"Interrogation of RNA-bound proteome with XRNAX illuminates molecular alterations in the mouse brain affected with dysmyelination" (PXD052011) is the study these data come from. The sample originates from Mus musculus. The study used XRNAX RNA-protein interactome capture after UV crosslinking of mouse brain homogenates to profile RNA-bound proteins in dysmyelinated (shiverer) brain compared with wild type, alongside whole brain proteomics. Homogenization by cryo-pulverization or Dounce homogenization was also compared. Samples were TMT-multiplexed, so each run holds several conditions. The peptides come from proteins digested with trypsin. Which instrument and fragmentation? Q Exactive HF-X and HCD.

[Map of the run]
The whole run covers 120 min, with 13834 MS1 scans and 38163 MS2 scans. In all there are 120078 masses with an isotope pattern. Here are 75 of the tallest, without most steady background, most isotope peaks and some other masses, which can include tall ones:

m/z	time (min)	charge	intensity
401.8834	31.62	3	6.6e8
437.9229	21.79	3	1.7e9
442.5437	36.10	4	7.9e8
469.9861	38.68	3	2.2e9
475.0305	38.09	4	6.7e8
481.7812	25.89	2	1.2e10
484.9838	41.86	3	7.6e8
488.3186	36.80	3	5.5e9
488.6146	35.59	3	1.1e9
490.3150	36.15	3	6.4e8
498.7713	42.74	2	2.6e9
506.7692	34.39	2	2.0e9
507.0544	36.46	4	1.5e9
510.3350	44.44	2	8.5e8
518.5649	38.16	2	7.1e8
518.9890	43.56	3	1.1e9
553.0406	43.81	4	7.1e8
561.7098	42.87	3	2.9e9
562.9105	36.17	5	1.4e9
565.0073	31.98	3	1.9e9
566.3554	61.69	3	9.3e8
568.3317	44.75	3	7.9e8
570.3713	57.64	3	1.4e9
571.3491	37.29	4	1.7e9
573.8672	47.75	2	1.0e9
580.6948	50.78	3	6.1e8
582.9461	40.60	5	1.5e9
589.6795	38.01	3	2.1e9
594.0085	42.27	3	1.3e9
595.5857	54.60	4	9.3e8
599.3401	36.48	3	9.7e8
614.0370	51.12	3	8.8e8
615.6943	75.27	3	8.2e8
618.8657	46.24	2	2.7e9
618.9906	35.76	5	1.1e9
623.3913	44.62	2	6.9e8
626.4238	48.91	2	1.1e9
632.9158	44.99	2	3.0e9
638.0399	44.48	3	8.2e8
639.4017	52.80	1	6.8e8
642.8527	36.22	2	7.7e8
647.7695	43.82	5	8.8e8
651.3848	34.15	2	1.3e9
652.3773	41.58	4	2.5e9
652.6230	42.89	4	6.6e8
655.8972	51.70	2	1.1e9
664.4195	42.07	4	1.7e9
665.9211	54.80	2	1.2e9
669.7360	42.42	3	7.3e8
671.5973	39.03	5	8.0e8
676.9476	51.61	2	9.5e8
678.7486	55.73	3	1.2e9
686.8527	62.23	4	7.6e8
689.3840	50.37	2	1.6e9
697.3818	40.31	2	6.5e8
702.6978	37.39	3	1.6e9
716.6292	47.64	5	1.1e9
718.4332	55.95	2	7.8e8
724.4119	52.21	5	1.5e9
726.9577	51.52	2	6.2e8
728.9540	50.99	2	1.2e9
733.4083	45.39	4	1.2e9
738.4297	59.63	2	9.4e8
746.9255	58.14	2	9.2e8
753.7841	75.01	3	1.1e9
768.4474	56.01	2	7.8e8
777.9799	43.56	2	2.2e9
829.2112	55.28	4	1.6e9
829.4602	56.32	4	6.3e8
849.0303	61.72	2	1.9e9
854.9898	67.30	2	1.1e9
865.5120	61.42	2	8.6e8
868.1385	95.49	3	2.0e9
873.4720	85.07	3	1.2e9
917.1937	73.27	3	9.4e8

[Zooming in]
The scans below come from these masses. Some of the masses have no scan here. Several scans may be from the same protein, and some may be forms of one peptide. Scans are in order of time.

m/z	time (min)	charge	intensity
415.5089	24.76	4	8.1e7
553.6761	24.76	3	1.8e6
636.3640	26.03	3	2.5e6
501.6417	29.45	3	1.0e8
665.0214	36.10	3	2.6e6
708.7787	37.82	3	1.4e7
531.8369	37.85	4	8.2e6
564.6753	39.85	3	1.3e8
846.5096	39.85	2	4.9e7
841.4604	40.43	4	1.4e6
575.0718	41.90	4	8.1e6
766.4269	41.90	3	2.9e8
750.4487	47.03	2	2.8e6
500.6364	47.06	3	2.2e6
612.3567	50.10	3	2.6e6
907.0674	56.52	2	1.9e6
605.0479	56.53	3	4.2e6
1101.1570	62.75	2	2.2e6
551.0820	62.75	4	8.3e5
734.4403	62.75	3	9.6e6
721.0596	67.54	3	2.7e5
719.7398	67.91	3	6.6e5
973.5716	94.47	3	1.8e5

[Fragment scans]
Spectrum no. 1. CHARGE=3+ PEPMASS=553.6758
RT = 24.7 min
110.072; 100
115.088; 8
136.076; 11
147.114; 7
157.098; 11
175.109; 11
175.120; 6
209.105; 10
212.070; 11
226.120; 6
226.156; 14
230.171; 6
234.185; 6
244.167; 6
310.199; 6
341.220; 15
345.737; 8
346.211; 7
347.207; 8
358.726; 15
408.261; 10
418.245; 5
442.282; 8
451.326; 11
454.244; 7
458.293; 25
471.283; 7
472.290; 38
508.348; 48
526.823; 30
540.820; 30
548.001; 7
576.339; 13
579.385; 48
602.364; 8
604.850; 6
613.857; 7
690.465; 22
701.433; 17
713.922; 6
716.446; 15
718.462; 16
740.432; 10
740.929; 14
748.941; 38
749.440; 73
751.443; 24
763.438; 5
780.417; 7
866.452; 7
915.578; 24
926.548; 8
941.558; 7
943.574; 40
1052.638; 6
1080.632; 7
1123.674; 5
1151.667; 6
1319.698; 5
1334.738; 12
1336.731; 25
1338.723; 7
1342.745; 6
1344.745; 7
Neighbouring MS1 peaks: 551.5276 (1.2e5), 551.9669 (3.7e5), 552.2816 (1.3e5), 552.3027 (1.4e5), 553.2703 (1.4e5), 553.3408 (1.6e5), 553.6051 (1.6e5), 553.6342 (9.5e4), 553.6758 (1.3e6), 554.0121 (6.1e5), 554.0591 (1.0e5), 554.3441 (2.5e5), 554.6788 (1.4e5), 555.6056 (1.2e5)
Fragment ions: 451.326: y(1); 508.348: y(2); 579.385: y(3); 716.446: y(4); 358.726: y(4)^2; 941.558: y(6); 471.283: y(6)^2; 310.199: b(3)^2; 718.462: b(4); 408.261: b(5)^2; 943.574: b(6); 472.290: b(6)^2; 1080.632: b(7); 540.820: b(7)^2; 1151.667: b(8); 576.339: b(8)^2; 604.850: b(9)^2; 602.364: b(3)-17; 701.433: b(4)-17; 926.548: b(6)-17; 690.465: a(4); 915.578: a(6); 1052.638: a(7); 1123.674: a(8); 548.001: precursor-17^3; 209.105: internal HA; 226.120: internal PQ; 110.072: Imm-H
Assignment: (tmtpro)-RASVPQHAGK(tmtpro)
Estimated confidence: near certain, 99%
Alternative assignments: none in contention
From: Nucleolar and coiled-body phosphoprotein 1 (Nolc1, E9Q5C9)

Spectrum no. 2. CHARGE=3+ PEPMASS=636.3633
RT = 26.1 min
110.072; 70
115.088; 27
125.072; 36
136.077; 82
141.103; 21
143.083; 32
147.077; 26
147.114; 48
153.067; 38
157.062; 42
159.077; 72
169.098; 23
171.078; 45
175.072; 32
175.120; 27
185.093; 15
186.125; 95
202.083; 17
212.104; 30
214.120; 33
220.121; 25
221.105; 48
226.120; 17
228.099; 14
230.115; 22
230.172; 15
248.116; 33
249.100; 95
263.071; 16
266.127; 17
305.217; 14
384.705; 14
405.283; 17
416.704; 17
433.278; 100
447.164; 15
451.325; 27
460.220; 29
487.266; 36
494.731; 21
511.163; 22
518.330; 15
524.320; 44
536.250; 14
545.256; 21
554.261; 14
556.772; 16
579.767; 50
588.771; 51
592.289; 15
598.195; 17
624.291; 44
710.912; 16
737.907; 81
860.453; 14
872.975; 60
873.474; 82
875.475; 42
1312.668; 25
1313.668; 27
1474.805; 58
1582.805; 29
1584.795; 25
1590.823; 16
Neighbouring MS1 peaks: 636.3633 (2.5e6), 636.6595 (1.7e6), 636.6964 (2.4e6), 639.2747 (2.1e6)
Fragment ions: 175.120: y(1); 487.266: y(4); 524.320: y(6)^2; 1474.805: y(11); 737.907: y(11)^2; 433.278: b(1); 860.453: b(6); 710.912: b(8)^2; 405.283: a(1); 305.217: cleaved tag
Assignment: (tmtpro)-QPAGSN(deam)QK(tmtpro)PQSR
Estimated confidence: long shot, 35%
Alternative assignments: none in contention
From: Nucleolar and coiled-body phosphoprotein 1 (Nolc1, E9Q5C9), if the peptide is right

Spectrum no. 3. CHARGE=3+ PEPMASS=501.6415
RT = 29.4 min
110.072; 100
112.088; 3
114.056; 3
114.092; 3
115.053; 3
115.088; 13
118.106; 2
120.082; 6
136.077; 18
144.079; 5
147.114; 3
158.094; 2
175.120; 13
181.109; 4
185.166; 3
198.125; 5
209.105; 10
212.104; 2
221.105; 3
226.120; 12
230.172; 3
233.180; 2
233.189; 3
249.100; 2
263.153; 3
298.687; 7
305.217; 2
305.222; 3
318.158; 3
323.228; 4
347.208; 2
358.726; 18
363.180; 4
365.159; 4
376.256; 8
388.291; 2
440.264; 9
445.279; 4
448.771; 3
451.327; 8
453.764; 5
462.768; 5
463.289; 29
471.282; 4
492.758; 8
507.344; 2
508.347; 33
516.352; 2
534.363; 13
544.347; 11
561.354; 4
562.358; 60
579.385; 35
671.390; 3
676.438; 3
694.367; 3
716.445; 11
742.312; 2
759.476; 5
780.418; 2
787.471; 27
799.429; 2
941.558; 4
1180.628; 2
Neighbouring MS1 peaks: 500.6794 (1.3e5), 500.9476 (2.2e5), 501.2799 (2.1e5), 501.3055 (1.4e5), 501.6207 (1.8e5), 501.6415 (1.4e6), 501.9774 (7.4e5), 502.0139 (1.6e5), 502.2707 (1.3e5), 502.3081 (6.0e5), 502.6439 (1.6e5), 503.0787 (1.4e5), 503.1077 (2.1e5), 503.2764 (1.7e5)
Against scan 1, this peptide measures about 156.10 Da lighter. Shared peaks include scan 1's y(1), y(2), y(3), y(4), y(4)^2, y(6) and y(6)^2. Shifted by that mass, divided by the ion's charge: that scan's b(4) to 562.358 (b(3) here), b(6) to 787.471 (b(5) here), b(7)^2 to 462.768 (b(6)^2 here).
Fragment ions: 451.327: y(1); 508.347: y(2); 579.385: y(3); 716.445: y(4); 358.726: y(4)^2; 941.558: y(6); 471.282: y(6)^2; 376.256: b(1); 463.289: b(2); 562.358: b(3); 787.471: b(5); 462.768: b(6)^2; 445.279: b(2)-18; 544.347: b(3)-18; 453.764: b(6)-18^2; 534.363: a(3); 759.476: a(5); 181.109: internal HA-28; 198.125: internal PQ-28; 209.105: internal HA; 226.120: internal PQ; 363.180: internal PQH; 110.072: Imm-H; 305.217: cleaved tag
Assignment: (tmtpro)-ASVPQHAGK(tmtpro)
Estimated confidence: near certain, 99%
Alternative assignments: none in contention
From: Nucleolar and coiled-body phosphoprotein 1 (Nolc1, E9Q5C9)

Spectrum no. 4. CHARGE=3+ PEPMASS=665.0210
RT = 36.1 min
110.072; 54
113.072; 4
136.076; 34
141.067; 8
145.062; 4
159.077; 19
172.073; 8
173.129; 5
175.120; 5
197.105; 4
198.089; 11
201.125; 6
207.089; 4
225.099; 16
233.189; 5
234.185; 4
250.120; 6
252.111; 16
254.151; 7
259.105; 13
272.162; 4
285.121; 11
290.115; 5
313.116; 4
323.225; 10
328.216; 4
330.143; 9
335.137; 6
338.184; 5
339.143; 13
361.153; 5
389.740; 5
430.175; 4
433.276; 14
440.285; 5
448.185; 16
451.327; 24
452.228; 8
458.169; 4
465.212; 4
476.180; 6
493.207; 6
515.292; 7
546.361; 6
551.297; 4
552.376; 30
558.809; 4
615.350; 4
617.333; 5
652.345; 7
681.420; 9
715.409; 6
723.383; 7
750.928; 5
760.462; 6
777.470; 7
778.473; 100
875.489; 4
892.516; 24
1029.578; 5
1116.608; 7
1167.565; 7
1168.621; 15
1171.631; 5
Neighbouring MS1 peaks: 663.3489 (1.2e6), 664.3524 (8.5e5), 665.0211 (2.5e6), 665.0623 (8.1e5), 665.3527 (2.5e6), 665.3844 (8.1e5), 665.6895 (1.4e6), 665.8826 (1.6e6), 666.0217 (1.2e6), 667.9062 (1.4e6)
Fragment ions: 451.327: y(1); 552.376: y(2); 681.420: y(3); 778.473: y(4); 389.740: y(4)^2; 892.516: y(5); 1029.578: y(6); 515.292: y(6)^2; 1116.608: y(7); 558.809: y(7)^2; 615.350: y(8)^2; 715.409: y(10)^2; 750.928: y(11)^2; 159.077: b(2); 330.143: b(4); 493.207: b(5); 760.462: y(4)-18; 875.489: y(5)-17; 141.067: b(2)-18; 198.089: b(3)-18; 313.116: b(4)-17; 476.180: b(5)-17; 465.212: a(5); 145.062: internal SG; 172.073: internal GN; 173.129: internal TV-28; 197.105: internal SH-28; 201.125: internal TV; 207.089: internal SH-18; 225.099: internal SH; 252.111: internal HN; 254.151: internal ATV-18; 259.105: internal SGN; 272.162: internal ATV; 335.137: internal GNY; 338.184: internal ISH; 339.143: internal SHN; 452.228: internal ISHN; 110.072: Imm-H; 136.076: Imm-Y
Assignment: ASGNYATVISHNPETK(tmtpro)
Estimated confidence: near certain, 99%
Alternative assignments: none in contention
From: Large ribosomal subunit protein uL2 (Rpl8, P62918)

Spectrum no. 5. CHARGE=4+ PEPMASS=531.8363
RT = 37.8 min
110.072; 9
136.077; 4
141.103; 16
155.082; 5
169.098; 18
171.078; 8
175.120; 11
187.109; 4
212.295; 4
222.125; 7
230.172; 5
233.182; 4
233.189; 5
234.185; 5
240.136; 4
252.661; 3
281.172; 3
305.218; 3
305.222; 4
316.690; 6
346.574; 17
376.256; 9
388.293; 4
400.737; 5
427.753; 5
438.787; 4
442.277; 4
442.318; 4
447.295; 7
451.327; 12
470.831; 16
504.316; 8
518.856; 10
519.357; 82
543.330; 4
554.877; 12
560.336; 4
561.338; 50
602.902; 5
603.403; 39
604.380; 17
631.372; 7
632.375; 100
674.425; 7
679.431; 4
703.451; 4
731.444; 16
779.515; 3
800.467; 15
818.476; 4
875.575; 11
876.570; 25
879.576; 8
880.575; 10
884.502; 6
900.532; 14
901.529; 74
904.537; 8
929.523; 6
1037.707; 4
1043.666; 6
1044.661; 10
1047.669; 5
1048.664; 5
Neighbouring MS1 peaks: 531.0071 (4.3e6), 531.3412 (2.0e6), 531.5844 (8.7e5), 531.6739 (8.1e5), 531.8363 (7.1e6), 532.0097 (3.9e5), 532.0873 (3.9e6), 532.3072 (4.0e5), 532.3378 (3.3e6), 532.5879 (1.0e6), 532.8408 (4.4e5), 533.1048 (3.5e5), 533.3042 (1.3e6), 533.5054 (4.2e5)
Fragment ions: 451.327: y(1); 442.318: y(2)^2; 470.831: y(3)^2; 1037.707: y(4); 519.357: y(4)^2; 346.574: y(4)^3; 554.877: y(5)^2; 603.403: y(6)^2; 376.256: b(1); 447.295: b(2); 504.316: b(3); 561.338: b(4); 632.375: b(5); 731.444: b(6); 818.476: b(7); 543.330: b(4)-18; 800.467: b(7)-18; 604.380: a(5); 703.451: a(6); 141.103: internal PA-28; 155.082: internal PG; 169.098: internal PA; 187.109: internal VS; 305.218: cleaved tag
Assignment: (tmtpro)-AAGGAVSTPAPGK(tmtpro)K(tmtpro)
Estimated confidence: near certain, 99%
Alternative assignments: none in contention
From: Nucleolar and coiled-body phosphoprotein 1 (Nolc1, E9Q5C9)

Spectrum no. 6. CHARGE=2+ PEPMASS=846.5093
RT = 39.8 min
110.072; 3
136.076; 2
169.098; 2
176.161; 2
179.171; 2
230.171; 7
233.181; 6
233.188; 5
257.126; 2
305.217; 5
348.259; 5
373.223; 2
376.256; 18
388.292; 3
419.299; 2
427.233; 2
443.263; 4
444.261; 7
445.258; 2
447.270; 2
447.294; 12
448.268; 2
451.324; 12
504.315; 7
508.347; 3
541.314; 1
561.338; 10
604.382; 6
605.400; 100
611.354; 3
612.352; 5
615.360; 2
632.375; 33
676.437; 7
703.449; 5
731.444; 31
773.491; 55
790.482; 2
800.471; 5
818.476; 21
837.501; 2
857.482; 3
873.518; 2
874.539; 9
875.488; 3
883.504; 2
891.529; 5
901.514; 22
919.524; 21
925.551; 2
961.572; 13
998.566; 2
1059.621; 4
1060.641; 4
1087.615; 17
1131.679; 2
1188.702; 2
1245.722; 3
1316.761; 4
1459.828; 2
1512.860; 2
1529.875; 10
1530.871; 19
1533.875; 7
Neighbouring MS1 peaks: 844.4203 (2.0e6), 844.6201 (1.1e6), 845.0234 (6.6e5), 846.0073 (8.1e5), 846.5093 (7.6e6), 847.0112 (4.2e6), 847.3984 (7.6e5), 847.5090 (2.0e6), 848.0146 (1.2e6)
Against scan 5, the neutral mass is about 432.31 Da lighter. Shared peaks include that scan's b(1), b(2), b(3), b(4), b(5), b(6), b(7) and y(1). Moved by the same mass: that scan's y(4) to 605.400 (y(3) here).
Fragment ions: 451.324: y(1); 508.347: y(2); 605.400: y(3); 676.437: y(4); 773.491: y(5); 874.539: y(6); 961.572: y(7); 1060.641: y(8); 1131.679: y(9); 1188.702: y(10); 1245.722: y(11); 1316.761: y(12); 376.256: b(1); 447.294: b(2); 504.315: b(3); 561.338: b(4); 632.375: b(5); 731.444: b(6); 818.476: b(7); 919.524: b(8); 1087.615: b(10); 800.471: b(7)-18; 901.514: b(8)-18; 998.566: b(9)-18; 348.259: a(1); 419.299: a(2); 604.382: a(5); 703.449: a(6); 790.482: a(7); 891.529: a(8); 1059.621: a(10); 837.501: precursor-18^2; 169.098: internal PA; 257.126: internal AGGA; 305.217: cleaved tag
Assignment: (tmtpro)-AAGGAVSTPAPGK(tmtpro)
Estimated confidence: near certain, 99%
Alternative assignments: none in contention
From: Nucleolar and coiled-body phosphoprotein 1 (Nolc1, E9Q5C9)

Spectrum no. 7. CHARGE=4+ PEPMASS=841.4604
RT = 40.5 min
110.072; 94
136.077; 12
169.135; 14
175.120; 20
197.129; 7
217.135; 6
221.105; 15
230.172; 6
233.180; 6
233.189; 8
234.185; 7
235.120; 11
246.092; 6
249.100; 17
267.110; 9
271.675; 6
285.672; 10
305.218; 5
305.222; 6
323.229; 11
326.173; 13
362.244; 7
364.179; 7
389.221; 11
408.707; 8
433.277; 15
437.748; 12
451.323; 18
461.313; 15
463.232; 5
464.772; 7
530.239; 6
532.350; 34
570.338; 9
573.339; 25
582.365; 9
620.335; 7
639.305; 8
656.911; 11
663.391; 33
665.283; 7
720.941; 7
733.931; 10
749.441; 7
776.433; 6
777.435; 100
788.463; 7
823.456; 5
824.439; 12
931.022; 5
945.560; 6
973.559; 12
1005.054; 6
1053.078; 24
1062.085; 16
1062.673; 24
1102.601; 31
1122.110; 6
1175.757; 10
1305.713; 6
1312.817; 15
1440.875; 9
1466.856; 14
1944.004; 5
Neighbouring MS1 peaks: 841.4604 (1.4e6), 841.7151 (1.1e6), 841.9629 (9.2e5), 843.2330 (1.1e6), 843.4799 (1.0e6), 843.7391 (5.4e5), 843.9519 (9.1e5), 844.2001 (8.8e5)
Fragment ions: 175.120: y(1); 573.339: y(5); 1062.673: y(7); 1175.757: y(8); 1312.817: y(9); 656.911: y(9)^2; 1440.875: y(10); 720.941: y(10)^2; 1062.085: y(17)^2; 362.244: b(1); 461.313: b(2); 532.350: b(3); 663.391: b(4); 777.435: b(5); 973.559: b(7); 1102.601: b(8); 620.335: b(9)^2; 1053.078: y(17)-18^2; 1122.110: y(18)-17^2; 749.441: a(5); 945.560: a(7); 169.135: internal PV-28; 197.129: internal PV; 246.092: internal MN; 249.100: internal EH-18; 267.110: internal EH; 326.173: internal PVE; 463.232: internal PVEH; 110.072: Imm-H; 305.218: cleaved tag
Assignment: (tmtpro)-GVAMNPVEHP(ox)FGGGNHQHIGK(tmtpro)PSTIR picked at isotope +1
Estimated confidence: likely, 70%
Alternative assignments: (tmtpro)-GVAMNPVEHPFGGGNH(ox)QHIGK(tmtpro)PSTIR picked at isotope +1 (long shot, 30%)
From: Large ribosomal subunit protein uL2 (Rpl8, P62918)

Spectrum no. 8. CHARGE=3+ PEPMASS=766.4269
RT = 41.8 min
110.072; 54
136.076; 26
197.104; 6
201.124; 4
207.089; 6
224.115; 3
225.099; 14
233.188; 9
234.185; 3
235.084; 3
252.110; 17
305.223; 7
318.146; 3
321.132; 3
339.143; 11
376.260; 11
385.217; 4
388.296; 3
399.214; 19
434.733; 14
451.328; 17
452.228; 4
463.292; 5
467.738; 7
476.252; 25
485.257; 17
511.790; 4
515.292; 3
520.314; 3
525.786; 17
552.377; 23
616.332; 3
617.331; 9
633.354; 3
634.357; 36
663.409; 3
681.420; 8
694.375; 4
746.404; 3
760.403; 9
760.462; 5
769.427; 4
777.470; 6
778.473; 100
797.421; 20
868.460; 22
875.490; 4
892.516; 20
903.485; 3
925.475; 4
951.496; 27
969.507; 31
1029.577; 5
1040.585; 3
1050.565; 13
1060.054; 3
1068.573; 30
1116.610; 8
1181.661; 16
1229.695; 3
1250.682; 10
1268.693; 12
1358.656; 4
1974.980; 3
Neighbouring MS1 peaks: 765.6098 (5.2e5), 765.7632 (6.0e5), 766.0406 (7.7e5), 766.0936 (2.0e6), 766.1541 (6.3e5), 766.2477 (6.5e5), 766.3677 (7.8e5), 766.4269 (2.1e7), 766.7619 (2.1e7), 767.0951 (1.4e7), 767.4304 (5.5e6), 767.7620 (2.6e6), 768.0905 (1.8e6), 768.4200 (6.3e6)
Relative to scan 4, this peptide measures about 304.22 Da heavier. Shared peaks include scan 4's y(1), y(2), y(3), y(4), y(5), y(6), y(6)^2 and y(7). Shifted by that mass: that scan's b(2) to 463.292, b(4) to 634.357, b(5) to 797.421.
Fragment ions: 451.328: y(1); 552.377: y(2); 681.420: y(3); 778.473: y(4); 892.516: y(5); 1029.577: y(6); 515.292: y(6)^2; 1116.610: y(7); 1229.695: y(8); 376.260: b(1); 463.292: b(2); 520.314: b(3); 634.357: b(4); 797.421: b(5); 868.460: b(6); 969.507: b(7); 1068.573: b(8); 1181.661: b(9); 1268.693: b(10); 760.403: b(12)^2; 663.409: y(3)-18; 760.462: y(4)-18; 875.490: y(5)-17; 617.331: b(4)-17; 951.496: b(7)-18; 1050.565: b(8)-18; 1250.682: b(10)-18; 694.375: b(11)-18^2; 769.427: a(5); 1040.585: a(8); 197.104: internal SH-28; 201.124: internal TV; 207.089: internal SH-18; 224.115: internal HN-28; 225.099: internal SH; 252.110: internal HN; 321.132: internal SHN-18; 339.143: internal SHN; 452.228: internal ISHN; 110.072: Imm-H; 136.076: Imm-Y
Assignment: (tmtpro)-ASGNYATVISHNPETK(tmtpro)
Estimated confidence: near certain, 99%
Alternative assignments: none in contention
From: Large ribosomal subunit protein uL2 (Rpl8, P62918)

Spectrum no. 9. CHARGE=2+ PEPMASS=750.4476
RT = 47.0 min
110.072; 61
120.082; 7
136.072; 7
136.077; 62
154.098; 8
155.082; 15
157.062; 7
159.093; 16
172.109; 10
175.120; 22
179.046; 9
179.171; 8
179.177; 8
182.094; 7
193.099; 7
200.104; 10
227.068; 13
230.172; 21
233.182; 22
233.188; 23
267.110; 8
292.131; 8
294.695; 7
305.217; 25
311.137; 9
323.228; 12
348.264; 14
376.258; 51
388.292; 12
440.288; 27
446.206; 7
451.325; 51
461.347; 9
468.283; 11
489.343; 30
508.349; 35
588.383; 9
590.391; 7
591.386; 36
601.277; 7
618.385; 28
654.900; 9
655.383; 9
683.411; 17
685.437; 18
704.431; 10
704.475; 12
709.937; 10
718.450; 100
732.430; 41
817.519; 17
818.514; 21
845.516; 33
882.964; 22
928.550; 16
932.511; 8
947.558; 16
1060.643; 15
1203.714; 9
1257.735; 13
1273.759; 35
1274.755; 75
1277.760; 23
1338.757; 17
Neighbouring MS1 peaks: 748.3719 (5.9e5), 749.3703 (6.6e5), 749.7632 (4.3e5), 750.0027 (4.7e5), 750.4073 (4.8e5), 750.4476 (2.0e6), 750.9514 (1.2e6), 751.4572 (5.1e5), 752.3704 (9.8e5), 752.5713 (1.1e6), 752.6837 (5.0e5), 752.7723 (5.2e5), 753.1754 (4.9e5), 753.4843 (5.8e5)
Fragment ions: 451.325: y(1); 508.349: y(2); 655.383: y(3); 376.258: b(1); 489.343: b(2); 618.385: b(3); 732.430: b(4); 845.516: b(5); 591.386: y(3)-64; 704.475: y(4)-64; 818.514: y(5)-64; 947.558: y(6)-64; 1060.643: y(7)-64; 928.550: b(6)-64; 348.264: a(1); 461.347: a(2); 590.391: a(3); 704.431: a(4); 817.519: a(5); 718.450: precursor-64^2; 305.217: cleaved tag
Assignment: (tmtpro)-AIENLM(ox)GK(tmtpro)
Estimated confidence: near certain, 99%
Alternative assignments: none in contention
From: Remodeling and spacing factor 1 (Rsf1, E9PWW9)

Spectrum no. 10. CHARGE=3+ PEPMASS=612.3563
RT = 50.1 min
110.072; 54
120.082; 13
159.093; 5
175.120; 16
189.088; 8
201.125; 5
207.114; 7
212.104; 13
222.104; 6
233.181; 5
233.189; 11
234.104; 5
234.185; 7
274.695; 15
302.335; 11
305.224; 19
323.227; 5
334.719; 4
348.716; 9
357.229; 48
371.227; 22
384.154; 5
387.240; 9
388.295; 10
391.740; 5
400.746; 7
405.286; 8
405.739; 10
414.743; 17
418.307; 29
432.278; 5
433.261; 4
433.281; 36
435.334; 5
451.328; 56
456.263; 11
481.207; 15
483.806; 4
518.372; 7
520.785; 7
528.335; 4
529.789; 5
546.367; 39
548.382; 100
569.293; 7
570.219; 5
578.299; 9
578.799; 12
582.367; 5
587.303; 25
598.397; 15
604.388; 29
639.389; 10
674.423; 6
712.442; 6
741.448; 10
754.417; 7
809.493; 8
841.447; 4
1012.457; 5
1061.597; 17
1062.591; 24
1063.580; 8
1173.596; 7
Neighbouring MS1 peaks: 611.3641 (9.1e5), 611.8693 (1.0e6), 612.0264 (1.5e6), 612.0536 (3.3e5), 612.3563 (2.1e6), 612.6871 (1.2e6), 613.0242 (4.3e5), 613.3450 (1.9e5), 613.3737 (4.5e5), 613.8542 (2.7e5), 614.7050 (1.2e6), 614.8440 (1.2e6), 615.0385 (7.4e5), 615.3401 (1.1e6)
Fragment ions: 451.328: y(1); 548.382: y(2); 274.695: y(2)^2; 418.307: b(1); 604.388: b(2); 741.448: b(3); 371.227: b(3)^2; 414.743: b(4)^2; 529.789: b(6)^2; 1173.596: b(7); 587.303: b(7)^2; 405.739: b(4)-18^2; 456.263: b(5)-18^2; 520.785: b(6)-18^2; 578.299: b(7)-18^2; 189.088: internal ST; 110.072: Imm-H; 159.093: Imm-W; 578.799: b(7)-18^2+i
Assignment: (tmtpro)-LWHSTEDIPK(tmtpro) picked at isotope +1
Estimated confidence: near certain, 99%
Alternative assignments: none in contention
From: Large ribosomal subunit protein mL37 (Mrpl37, Q921S7)

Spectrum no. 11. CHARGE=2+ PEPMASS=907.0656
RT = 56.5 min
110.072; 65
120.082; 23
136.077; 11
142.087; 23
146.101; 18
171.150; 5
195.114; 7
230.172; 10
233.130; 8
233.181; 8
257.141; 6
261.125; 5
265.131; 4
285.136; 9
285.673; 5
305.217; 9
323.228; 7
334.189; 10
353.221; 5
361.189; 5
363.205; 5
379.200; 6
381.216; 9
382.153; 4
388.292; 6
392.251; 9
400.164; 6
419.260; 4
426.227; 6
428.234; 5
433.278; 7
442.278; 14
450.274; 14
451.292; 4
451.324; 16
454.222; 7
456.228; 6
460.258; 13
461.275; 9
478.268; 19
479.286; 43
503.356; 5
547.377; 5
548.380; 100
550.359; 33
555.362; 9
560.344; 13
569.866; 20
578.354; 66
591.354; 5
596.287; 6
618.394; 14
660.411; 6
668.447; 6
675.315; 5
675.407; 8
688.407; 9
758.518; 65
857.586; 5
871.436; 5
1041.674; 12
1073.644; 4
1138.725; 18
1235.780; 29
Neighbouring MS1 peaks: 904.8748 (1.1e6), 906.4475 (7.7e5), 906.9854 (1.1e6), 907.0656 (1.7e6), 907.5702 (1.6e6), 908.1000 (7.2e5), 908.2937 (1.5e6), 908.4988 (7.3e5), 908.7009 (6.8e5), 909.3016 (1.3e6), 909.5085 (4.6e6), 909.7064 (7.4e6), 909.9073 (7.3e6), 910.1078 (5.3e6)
Fragment ions: 451.324: y(1); 548.380: y(2); 758.518: y(4); 857.586: y(5); 1041.674: y(7); 1138.725: y(8); 569.866: y(8)^2; 1235.780: y(9); 618.394: y(9)^2; 392.251: b(1); 479.286: b(2); 578.354: b(3); 675.407: b(4); 461.275: b(2)-18; 560.344: b(3)-18; 451.292: a(2); 550.359: a(3); 195.114: internal PP; 379.200: internal PPPS; 381.216: internal SVPP; 478.268: internal PPPSV; 591.354: internal PPSVPL; 305.217: cleaved tag
Assignment: (tmtpro)-SSVPPPSVPLPK(tmtpro)
Estimated confidence: near certain, 99%
Alternative assignments: none in contention
From: Nucleolar and coiled-body phosphoprotein 1 (Nolc1, E9Q5C9)

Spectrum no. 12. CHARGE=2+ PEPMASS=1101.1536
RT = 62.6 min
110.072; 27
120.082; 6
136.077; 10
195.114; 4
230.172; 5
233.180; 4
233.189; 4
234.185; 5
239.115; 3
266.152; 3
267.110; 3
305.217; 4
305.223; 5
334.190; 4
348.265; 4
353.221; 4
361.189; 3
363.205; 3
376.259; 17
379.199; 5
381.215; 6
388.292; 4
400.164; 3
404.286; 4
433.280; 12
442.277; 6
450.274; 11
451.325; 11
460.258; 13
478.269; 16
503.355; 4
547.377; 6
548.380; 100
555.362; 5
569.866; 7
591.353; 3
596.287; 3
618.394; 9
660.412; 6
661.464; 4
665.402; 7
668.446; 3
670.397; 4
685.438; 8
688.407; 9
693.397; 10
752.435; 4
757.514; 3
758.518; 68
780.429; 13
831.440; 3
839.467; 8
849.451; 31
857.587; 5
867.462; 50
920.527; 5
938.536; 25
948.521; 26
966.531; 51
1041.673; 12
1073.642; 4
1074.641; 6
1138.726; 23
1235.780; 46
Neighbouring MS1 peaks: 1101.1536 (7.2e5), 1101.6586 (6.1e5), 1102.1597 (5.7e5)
Against scan 11, this peptide measures about 388.18 Da heavier. Shared peaks include that scan's y(2), y(4), y(5), y(7), y(8), y(8)^2, y(9) and y(9)^2. Moved by the same mass: that scan's b(1) to 780.429 (b(5) here), b(2) to 867.462 (b(6) here), b(3) to 966.531 (b(7) here).
Fragment ions: 451.325: y(1); 548.380: y(2); 661.464: y(3); 758.518: y(4); 857.587: y(5); 1041.673: y(7); 1138.726: y(8); 569.866: y(8)^2; 1235.780: y(9); 618.394: y(9)^2; 376.259: b(1); 433.280: b(2); 693.397: b(4); 780.429: b(5); 867.462: b(6); 966.531: b(7); 849.451: b(6)-18; 948.521: b(7)-18; 665.402: a(4); 752.435: a(5); 839.467: a(6); 938.536: a(7); 195.114: internal PP; 379.199: internal PPPS; 381.215: internal SVPP; 478.269: internal PPPSV; 591.353: internal PPSVPL; 136.077: Imm-Y; 305.217: cleaved tag
Assignment: (tmtpro)-AGPYSSVPPPSVPLPK(tmtpro)
Estimated confidence: near certain, 99%
Alternative assignments: none in contention
From: Nucleolar and coiled-body phosphoprotein 1 (Nolc1, E9Q5C9)

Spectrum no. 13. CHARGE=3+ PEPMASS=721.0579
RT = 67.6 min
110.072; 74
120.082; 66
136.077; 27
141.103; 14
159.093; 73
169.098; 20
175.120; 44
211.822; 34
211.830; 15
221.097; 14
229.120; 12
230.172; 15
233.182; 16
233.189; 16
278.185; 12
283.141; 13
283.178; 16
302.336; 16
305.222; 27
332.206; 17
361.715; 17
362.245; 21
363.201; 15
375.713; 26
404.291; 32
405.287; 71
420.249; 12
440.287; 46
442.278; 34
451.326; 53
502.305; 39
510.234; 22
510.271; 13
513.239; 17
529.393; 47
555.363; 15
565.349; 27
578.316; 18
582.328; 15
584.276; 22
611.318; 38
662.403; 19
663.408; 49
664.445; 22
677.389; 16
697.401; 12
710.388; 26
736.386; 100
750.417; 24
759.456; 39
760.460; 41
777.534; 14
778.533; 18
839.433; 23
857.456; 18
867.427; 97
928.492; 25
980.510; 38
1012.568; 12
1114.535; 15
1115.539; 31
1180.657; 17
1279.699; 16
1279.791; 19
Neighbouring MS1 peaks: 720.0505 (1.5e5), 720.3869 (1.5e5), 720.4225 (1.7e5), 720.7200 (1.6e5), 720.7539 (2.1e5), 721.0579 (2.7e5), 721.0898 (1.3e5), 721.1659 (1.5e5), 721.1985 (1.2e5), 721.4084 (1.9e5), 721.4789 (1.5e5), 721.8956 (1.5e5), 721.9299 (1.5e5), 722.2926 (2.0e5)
Fragment ions: 175.120: y(1); 565.349: y(5); 283.178: y(5)^2; 662.403: y(6); 759.456: y(7); 420.249: b(1); 1114.535: b(7); 136.077: Imm-Y; 159.093: Imm-W; 663.408: y(6)+i; 760.460: y(7)+i; 1115.539: b(7)+i
Assignment: (tmtpro)-DLYTDSDWVPPPPPVR picked at isotope +3
Estimated confidence: likely, 70%
Alternative assignments: none in contention
From: RNA-binding protein 15 (Rbm15, Q0VBL3), if the peptide is right

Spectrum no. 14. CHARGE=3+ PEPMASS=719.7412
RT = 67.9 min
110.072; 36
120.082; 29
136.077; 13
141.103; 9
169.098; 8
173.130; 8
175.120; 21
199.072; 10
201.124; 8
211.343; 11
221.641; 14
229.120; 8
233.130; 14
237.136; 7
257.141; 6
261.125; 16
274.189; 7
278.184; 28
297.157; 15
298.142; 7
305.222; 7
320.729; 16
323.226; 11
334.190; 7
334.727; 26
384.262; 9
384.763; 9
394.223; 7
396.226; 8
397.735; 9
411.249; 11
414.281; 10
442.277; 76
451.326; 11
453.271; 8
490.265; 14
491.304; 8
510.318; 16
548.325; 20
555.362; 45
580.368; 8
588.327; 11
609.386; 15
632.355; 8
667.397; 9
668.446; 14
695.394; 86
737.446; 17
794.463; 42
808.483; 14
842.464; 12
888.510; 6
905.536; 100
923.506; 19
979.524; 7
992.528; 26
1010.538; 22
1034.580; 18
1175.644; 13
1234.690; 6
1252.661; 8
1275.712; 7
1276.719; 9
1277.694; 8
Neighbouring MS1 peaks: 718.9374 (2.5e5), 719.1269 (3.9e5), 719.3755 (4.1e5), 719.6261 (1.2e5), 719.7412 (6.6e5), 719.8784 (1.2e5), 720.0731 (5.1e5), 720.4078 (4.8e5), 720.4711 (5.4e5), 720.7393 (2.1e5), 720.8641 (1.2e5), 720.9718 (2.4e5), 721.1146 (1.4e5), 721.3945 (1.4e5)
Fragment ions: 175.120: y(1); 274.189: y(2); 411.249: y(3); 510.318: y(4); 609.386: y(5); 737.446: y(6); 808.483: y(7); 905.536: y(8); 453.271: y(8)^2; 1034.580: y(9); 1234.690: y(11); 695.394: b(3); 794.463: b(4); 923.506: b(5); 1010.538: b(6); 1252.661: b(8); 394.223: y(3)-17; 888.510: y(8)-17; 992.528: b(6)-18; 667.397: a(3); 141.103: internal PA-28; 169.098: internal PA; 173.130: internal SL-28; 201.124: internal SL; 229.120: internal VE; 237.136: internal VH; 297.157: internal PAQ; 298.142: internal EPA; 396.226: internal PAQV; 632.355: internal PAQVVH; 110.072: Imm-H; 120.082: Imm-F
Assignment: (tmtpro)-WGFVESLEPAQVVHVR
Estimated confidence: near certain, 99%
Alternative assignments: none in contention
From: Large ribosomal subunit protein mL45 (Mrpl45, Q9D0Q7)

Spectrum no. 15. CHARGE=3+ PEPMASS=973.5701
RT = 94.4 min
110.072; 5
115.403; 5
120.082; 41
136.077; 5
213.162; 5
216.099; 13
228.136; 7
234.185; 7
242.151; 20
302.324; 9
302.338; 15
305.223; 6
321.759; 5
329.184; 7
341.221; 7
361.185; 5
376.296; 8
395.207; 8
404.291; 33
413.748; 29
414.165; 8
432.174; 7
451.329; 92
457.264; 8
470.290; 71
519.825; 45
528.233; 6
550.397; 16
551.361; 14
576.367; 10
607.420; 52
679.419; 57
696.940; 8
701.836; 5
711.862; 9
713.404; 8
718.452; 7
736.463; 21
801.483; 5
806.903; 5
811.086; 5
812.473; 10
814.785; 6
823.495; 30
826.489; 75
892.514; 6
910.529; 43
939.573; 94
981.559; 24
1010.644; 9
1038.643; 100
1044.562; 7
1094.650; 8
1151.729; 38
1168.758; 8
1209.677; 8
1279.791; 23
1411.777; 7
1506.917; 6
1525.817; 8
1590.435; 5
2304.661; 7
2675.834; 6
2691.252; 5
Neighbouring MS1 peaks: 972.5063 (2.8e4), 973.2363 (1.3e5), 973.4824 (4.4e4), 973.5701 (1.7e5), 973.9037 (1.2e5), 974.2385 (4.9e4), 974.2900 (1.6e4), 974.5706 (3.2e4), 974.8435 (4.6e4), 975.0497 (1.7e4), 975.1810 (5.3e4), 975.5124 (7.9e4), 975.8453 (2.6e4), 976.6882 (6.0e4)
Fragment ions: 451.329: y(1); 550.397: y(2); 607.420: y(3); 736.463: y(4); 823.495: y(5); 910.529: y(6); 981.559: y(7); 1094.650: y(8); 1209.677: y(9); 1411.777: y(11); 1525.817: y(12); 404.291: b(1); 551.361: b(2); 679.419: b(3); 826.489: b(4); 939.573: b(5); 1038.643: b(6); 1151.729: b(7); 1279.791: b(8); 1506.917: b(10); 718.452: y(4)-18; 892.514: y(6)-18; 376.296: a(1); 1010.644: a(6); 213.162: internal LV; 216.099: internal NT; 228.136: internal LN; 242.151: internal LQ; 329.184: internal LNT; 341.221: internal VLQ; 120.082: Imm-F
Assignment: (tmtpro)-VFQFLVLQLNTTDLASSEGVK(tmtpro) picked at isotope +1
Estimated confidence: near certain, 99%
Alternative assignments: none in contention
From: Large ribosomal subunit protein mL37 (Mrpl37, Q921S7)

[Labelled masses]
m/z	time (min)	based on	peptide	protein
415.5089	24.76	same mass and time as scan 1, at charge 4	(tmtpro)-RASVPQHAGK(tmtpro)	Nolc1
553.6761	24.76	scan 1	(tmtpro)-RASVPQHAGK(tmtpro)	Nolc1
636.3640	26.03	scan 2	(tmtpro)-QPAGSN(deam)QK(tmtpro)PQSR (only a guess)	Nolc1, if the peptide is right
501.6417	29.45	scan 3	(tmtpro)-ASVPQHAGK(tmtpro)	Nolc1
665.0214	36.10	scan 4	ASGNYATVISHNPETK(tmtpro)	Rpl8
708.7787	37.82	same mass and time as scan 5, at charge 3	(tmtpro)-AAGGAVSTPAPGK(tmtpro)K(tmtpro)	Nolc1
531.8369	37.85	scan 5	(tmtpro)-AAGGAVSTPAPGK(tmtpro)K(tmtpro)	Nolc1
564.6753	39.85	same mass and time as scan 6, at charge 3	(tmtpro)-AAGGAVSTPAPGK(tmtpro)	Nolc1
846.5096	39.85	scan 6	(tmtpro)-AAGGAVSTPAPGK(tmtpro)	Nolc1
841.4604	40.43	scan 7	(tmtpro)-GVAMNPVEHP(ox)FGGGNHQHIGK(tmtpro)PSTIR picked at isotope +1 (site uncertain)	Rpl8
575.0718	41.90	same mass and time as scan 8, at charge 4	(tmtpro)-ASGNYATVISHNPETK(tmtpro)	Rpl8
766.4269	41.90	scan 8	(tmtpro)-ASGNYATVISHNPETK(tmtpro)	Rpl8
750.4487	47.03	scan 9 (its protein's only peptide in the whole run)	(tmtpro)-AIENLM(ox)GK(tmtpro)	Rsf1 (rests on one peptide)
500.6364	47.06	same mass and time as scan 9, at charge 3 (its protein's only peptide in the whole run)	(tmtpro)-AIENLM(ox)GK(tmtpro)	Rsf1 (rests on one peptide)
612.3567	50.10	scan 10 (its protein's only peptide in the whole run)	(tmtpro)-LWHSTEDIPK(tmtpro) picked at isotope +1	Mrpl37 (rests on one peptide)
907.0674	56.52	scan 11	(tmtpro)-SSVPPPSVPLPK(tmtpro)	Nolc1
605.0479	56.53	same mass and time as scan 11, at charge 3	(tmtpro)-SSVPPPSVPLPK(tmtpro)	Nolc1
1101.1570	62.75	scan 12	(tmtpro)-AGPYSSVPPPSVPLPK(tmtpro)	Nolc1
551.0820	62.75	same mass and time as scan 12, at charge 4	(tmtpro)-AGPYSSVPPPSVPLPK(tmtpro)	Nolc1
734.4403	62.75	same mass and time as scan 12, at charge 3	(tmtpro)-AGPYSSVPPPSVPLPK(tmtpro)	Nolc1
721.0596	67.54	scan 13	(tmtpro)-DLYTDSDWVPPPPPVR picked at isotope +3 (uncertain)	Rbm15, if the peptide is right
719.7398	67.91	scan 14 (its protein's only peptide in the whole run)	(tmtpro)-WGFVESLEPAQVVHVR	Mrpl45 (rests on one peptide)
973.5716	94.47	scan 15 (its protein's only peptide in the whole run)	(tmtpro)-VFQFLVLQLNTTDLASSEGVK(tmtpro) picked at isotope +1	Mrpl37 (rests on one peptide)

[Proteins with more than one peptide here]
- Scans 1, 3, 5, 6, 11 and 12: 6 peptides of Nucleolar and coiled-body phosphoprotein 1 (Nolc1, E9Q5C9). These scans cover residues 114-123, 295-310 and 497-510 of its 702 residues. Scan 2 may belong here too.
- Scans 4, 7 and 8: 2 peptides of Large ribosomal subunit protein uL2 (Rpl8, P62918). These scans cover residues 129-144 and 201-226 of its 257 residues.
- Scans 10 and 15: 2 peptides of Large ribosomal subunit protein mL37 (Mrpl37, Q921S7). These scans cover residues 163-172 and 351-371 of its 423 residues.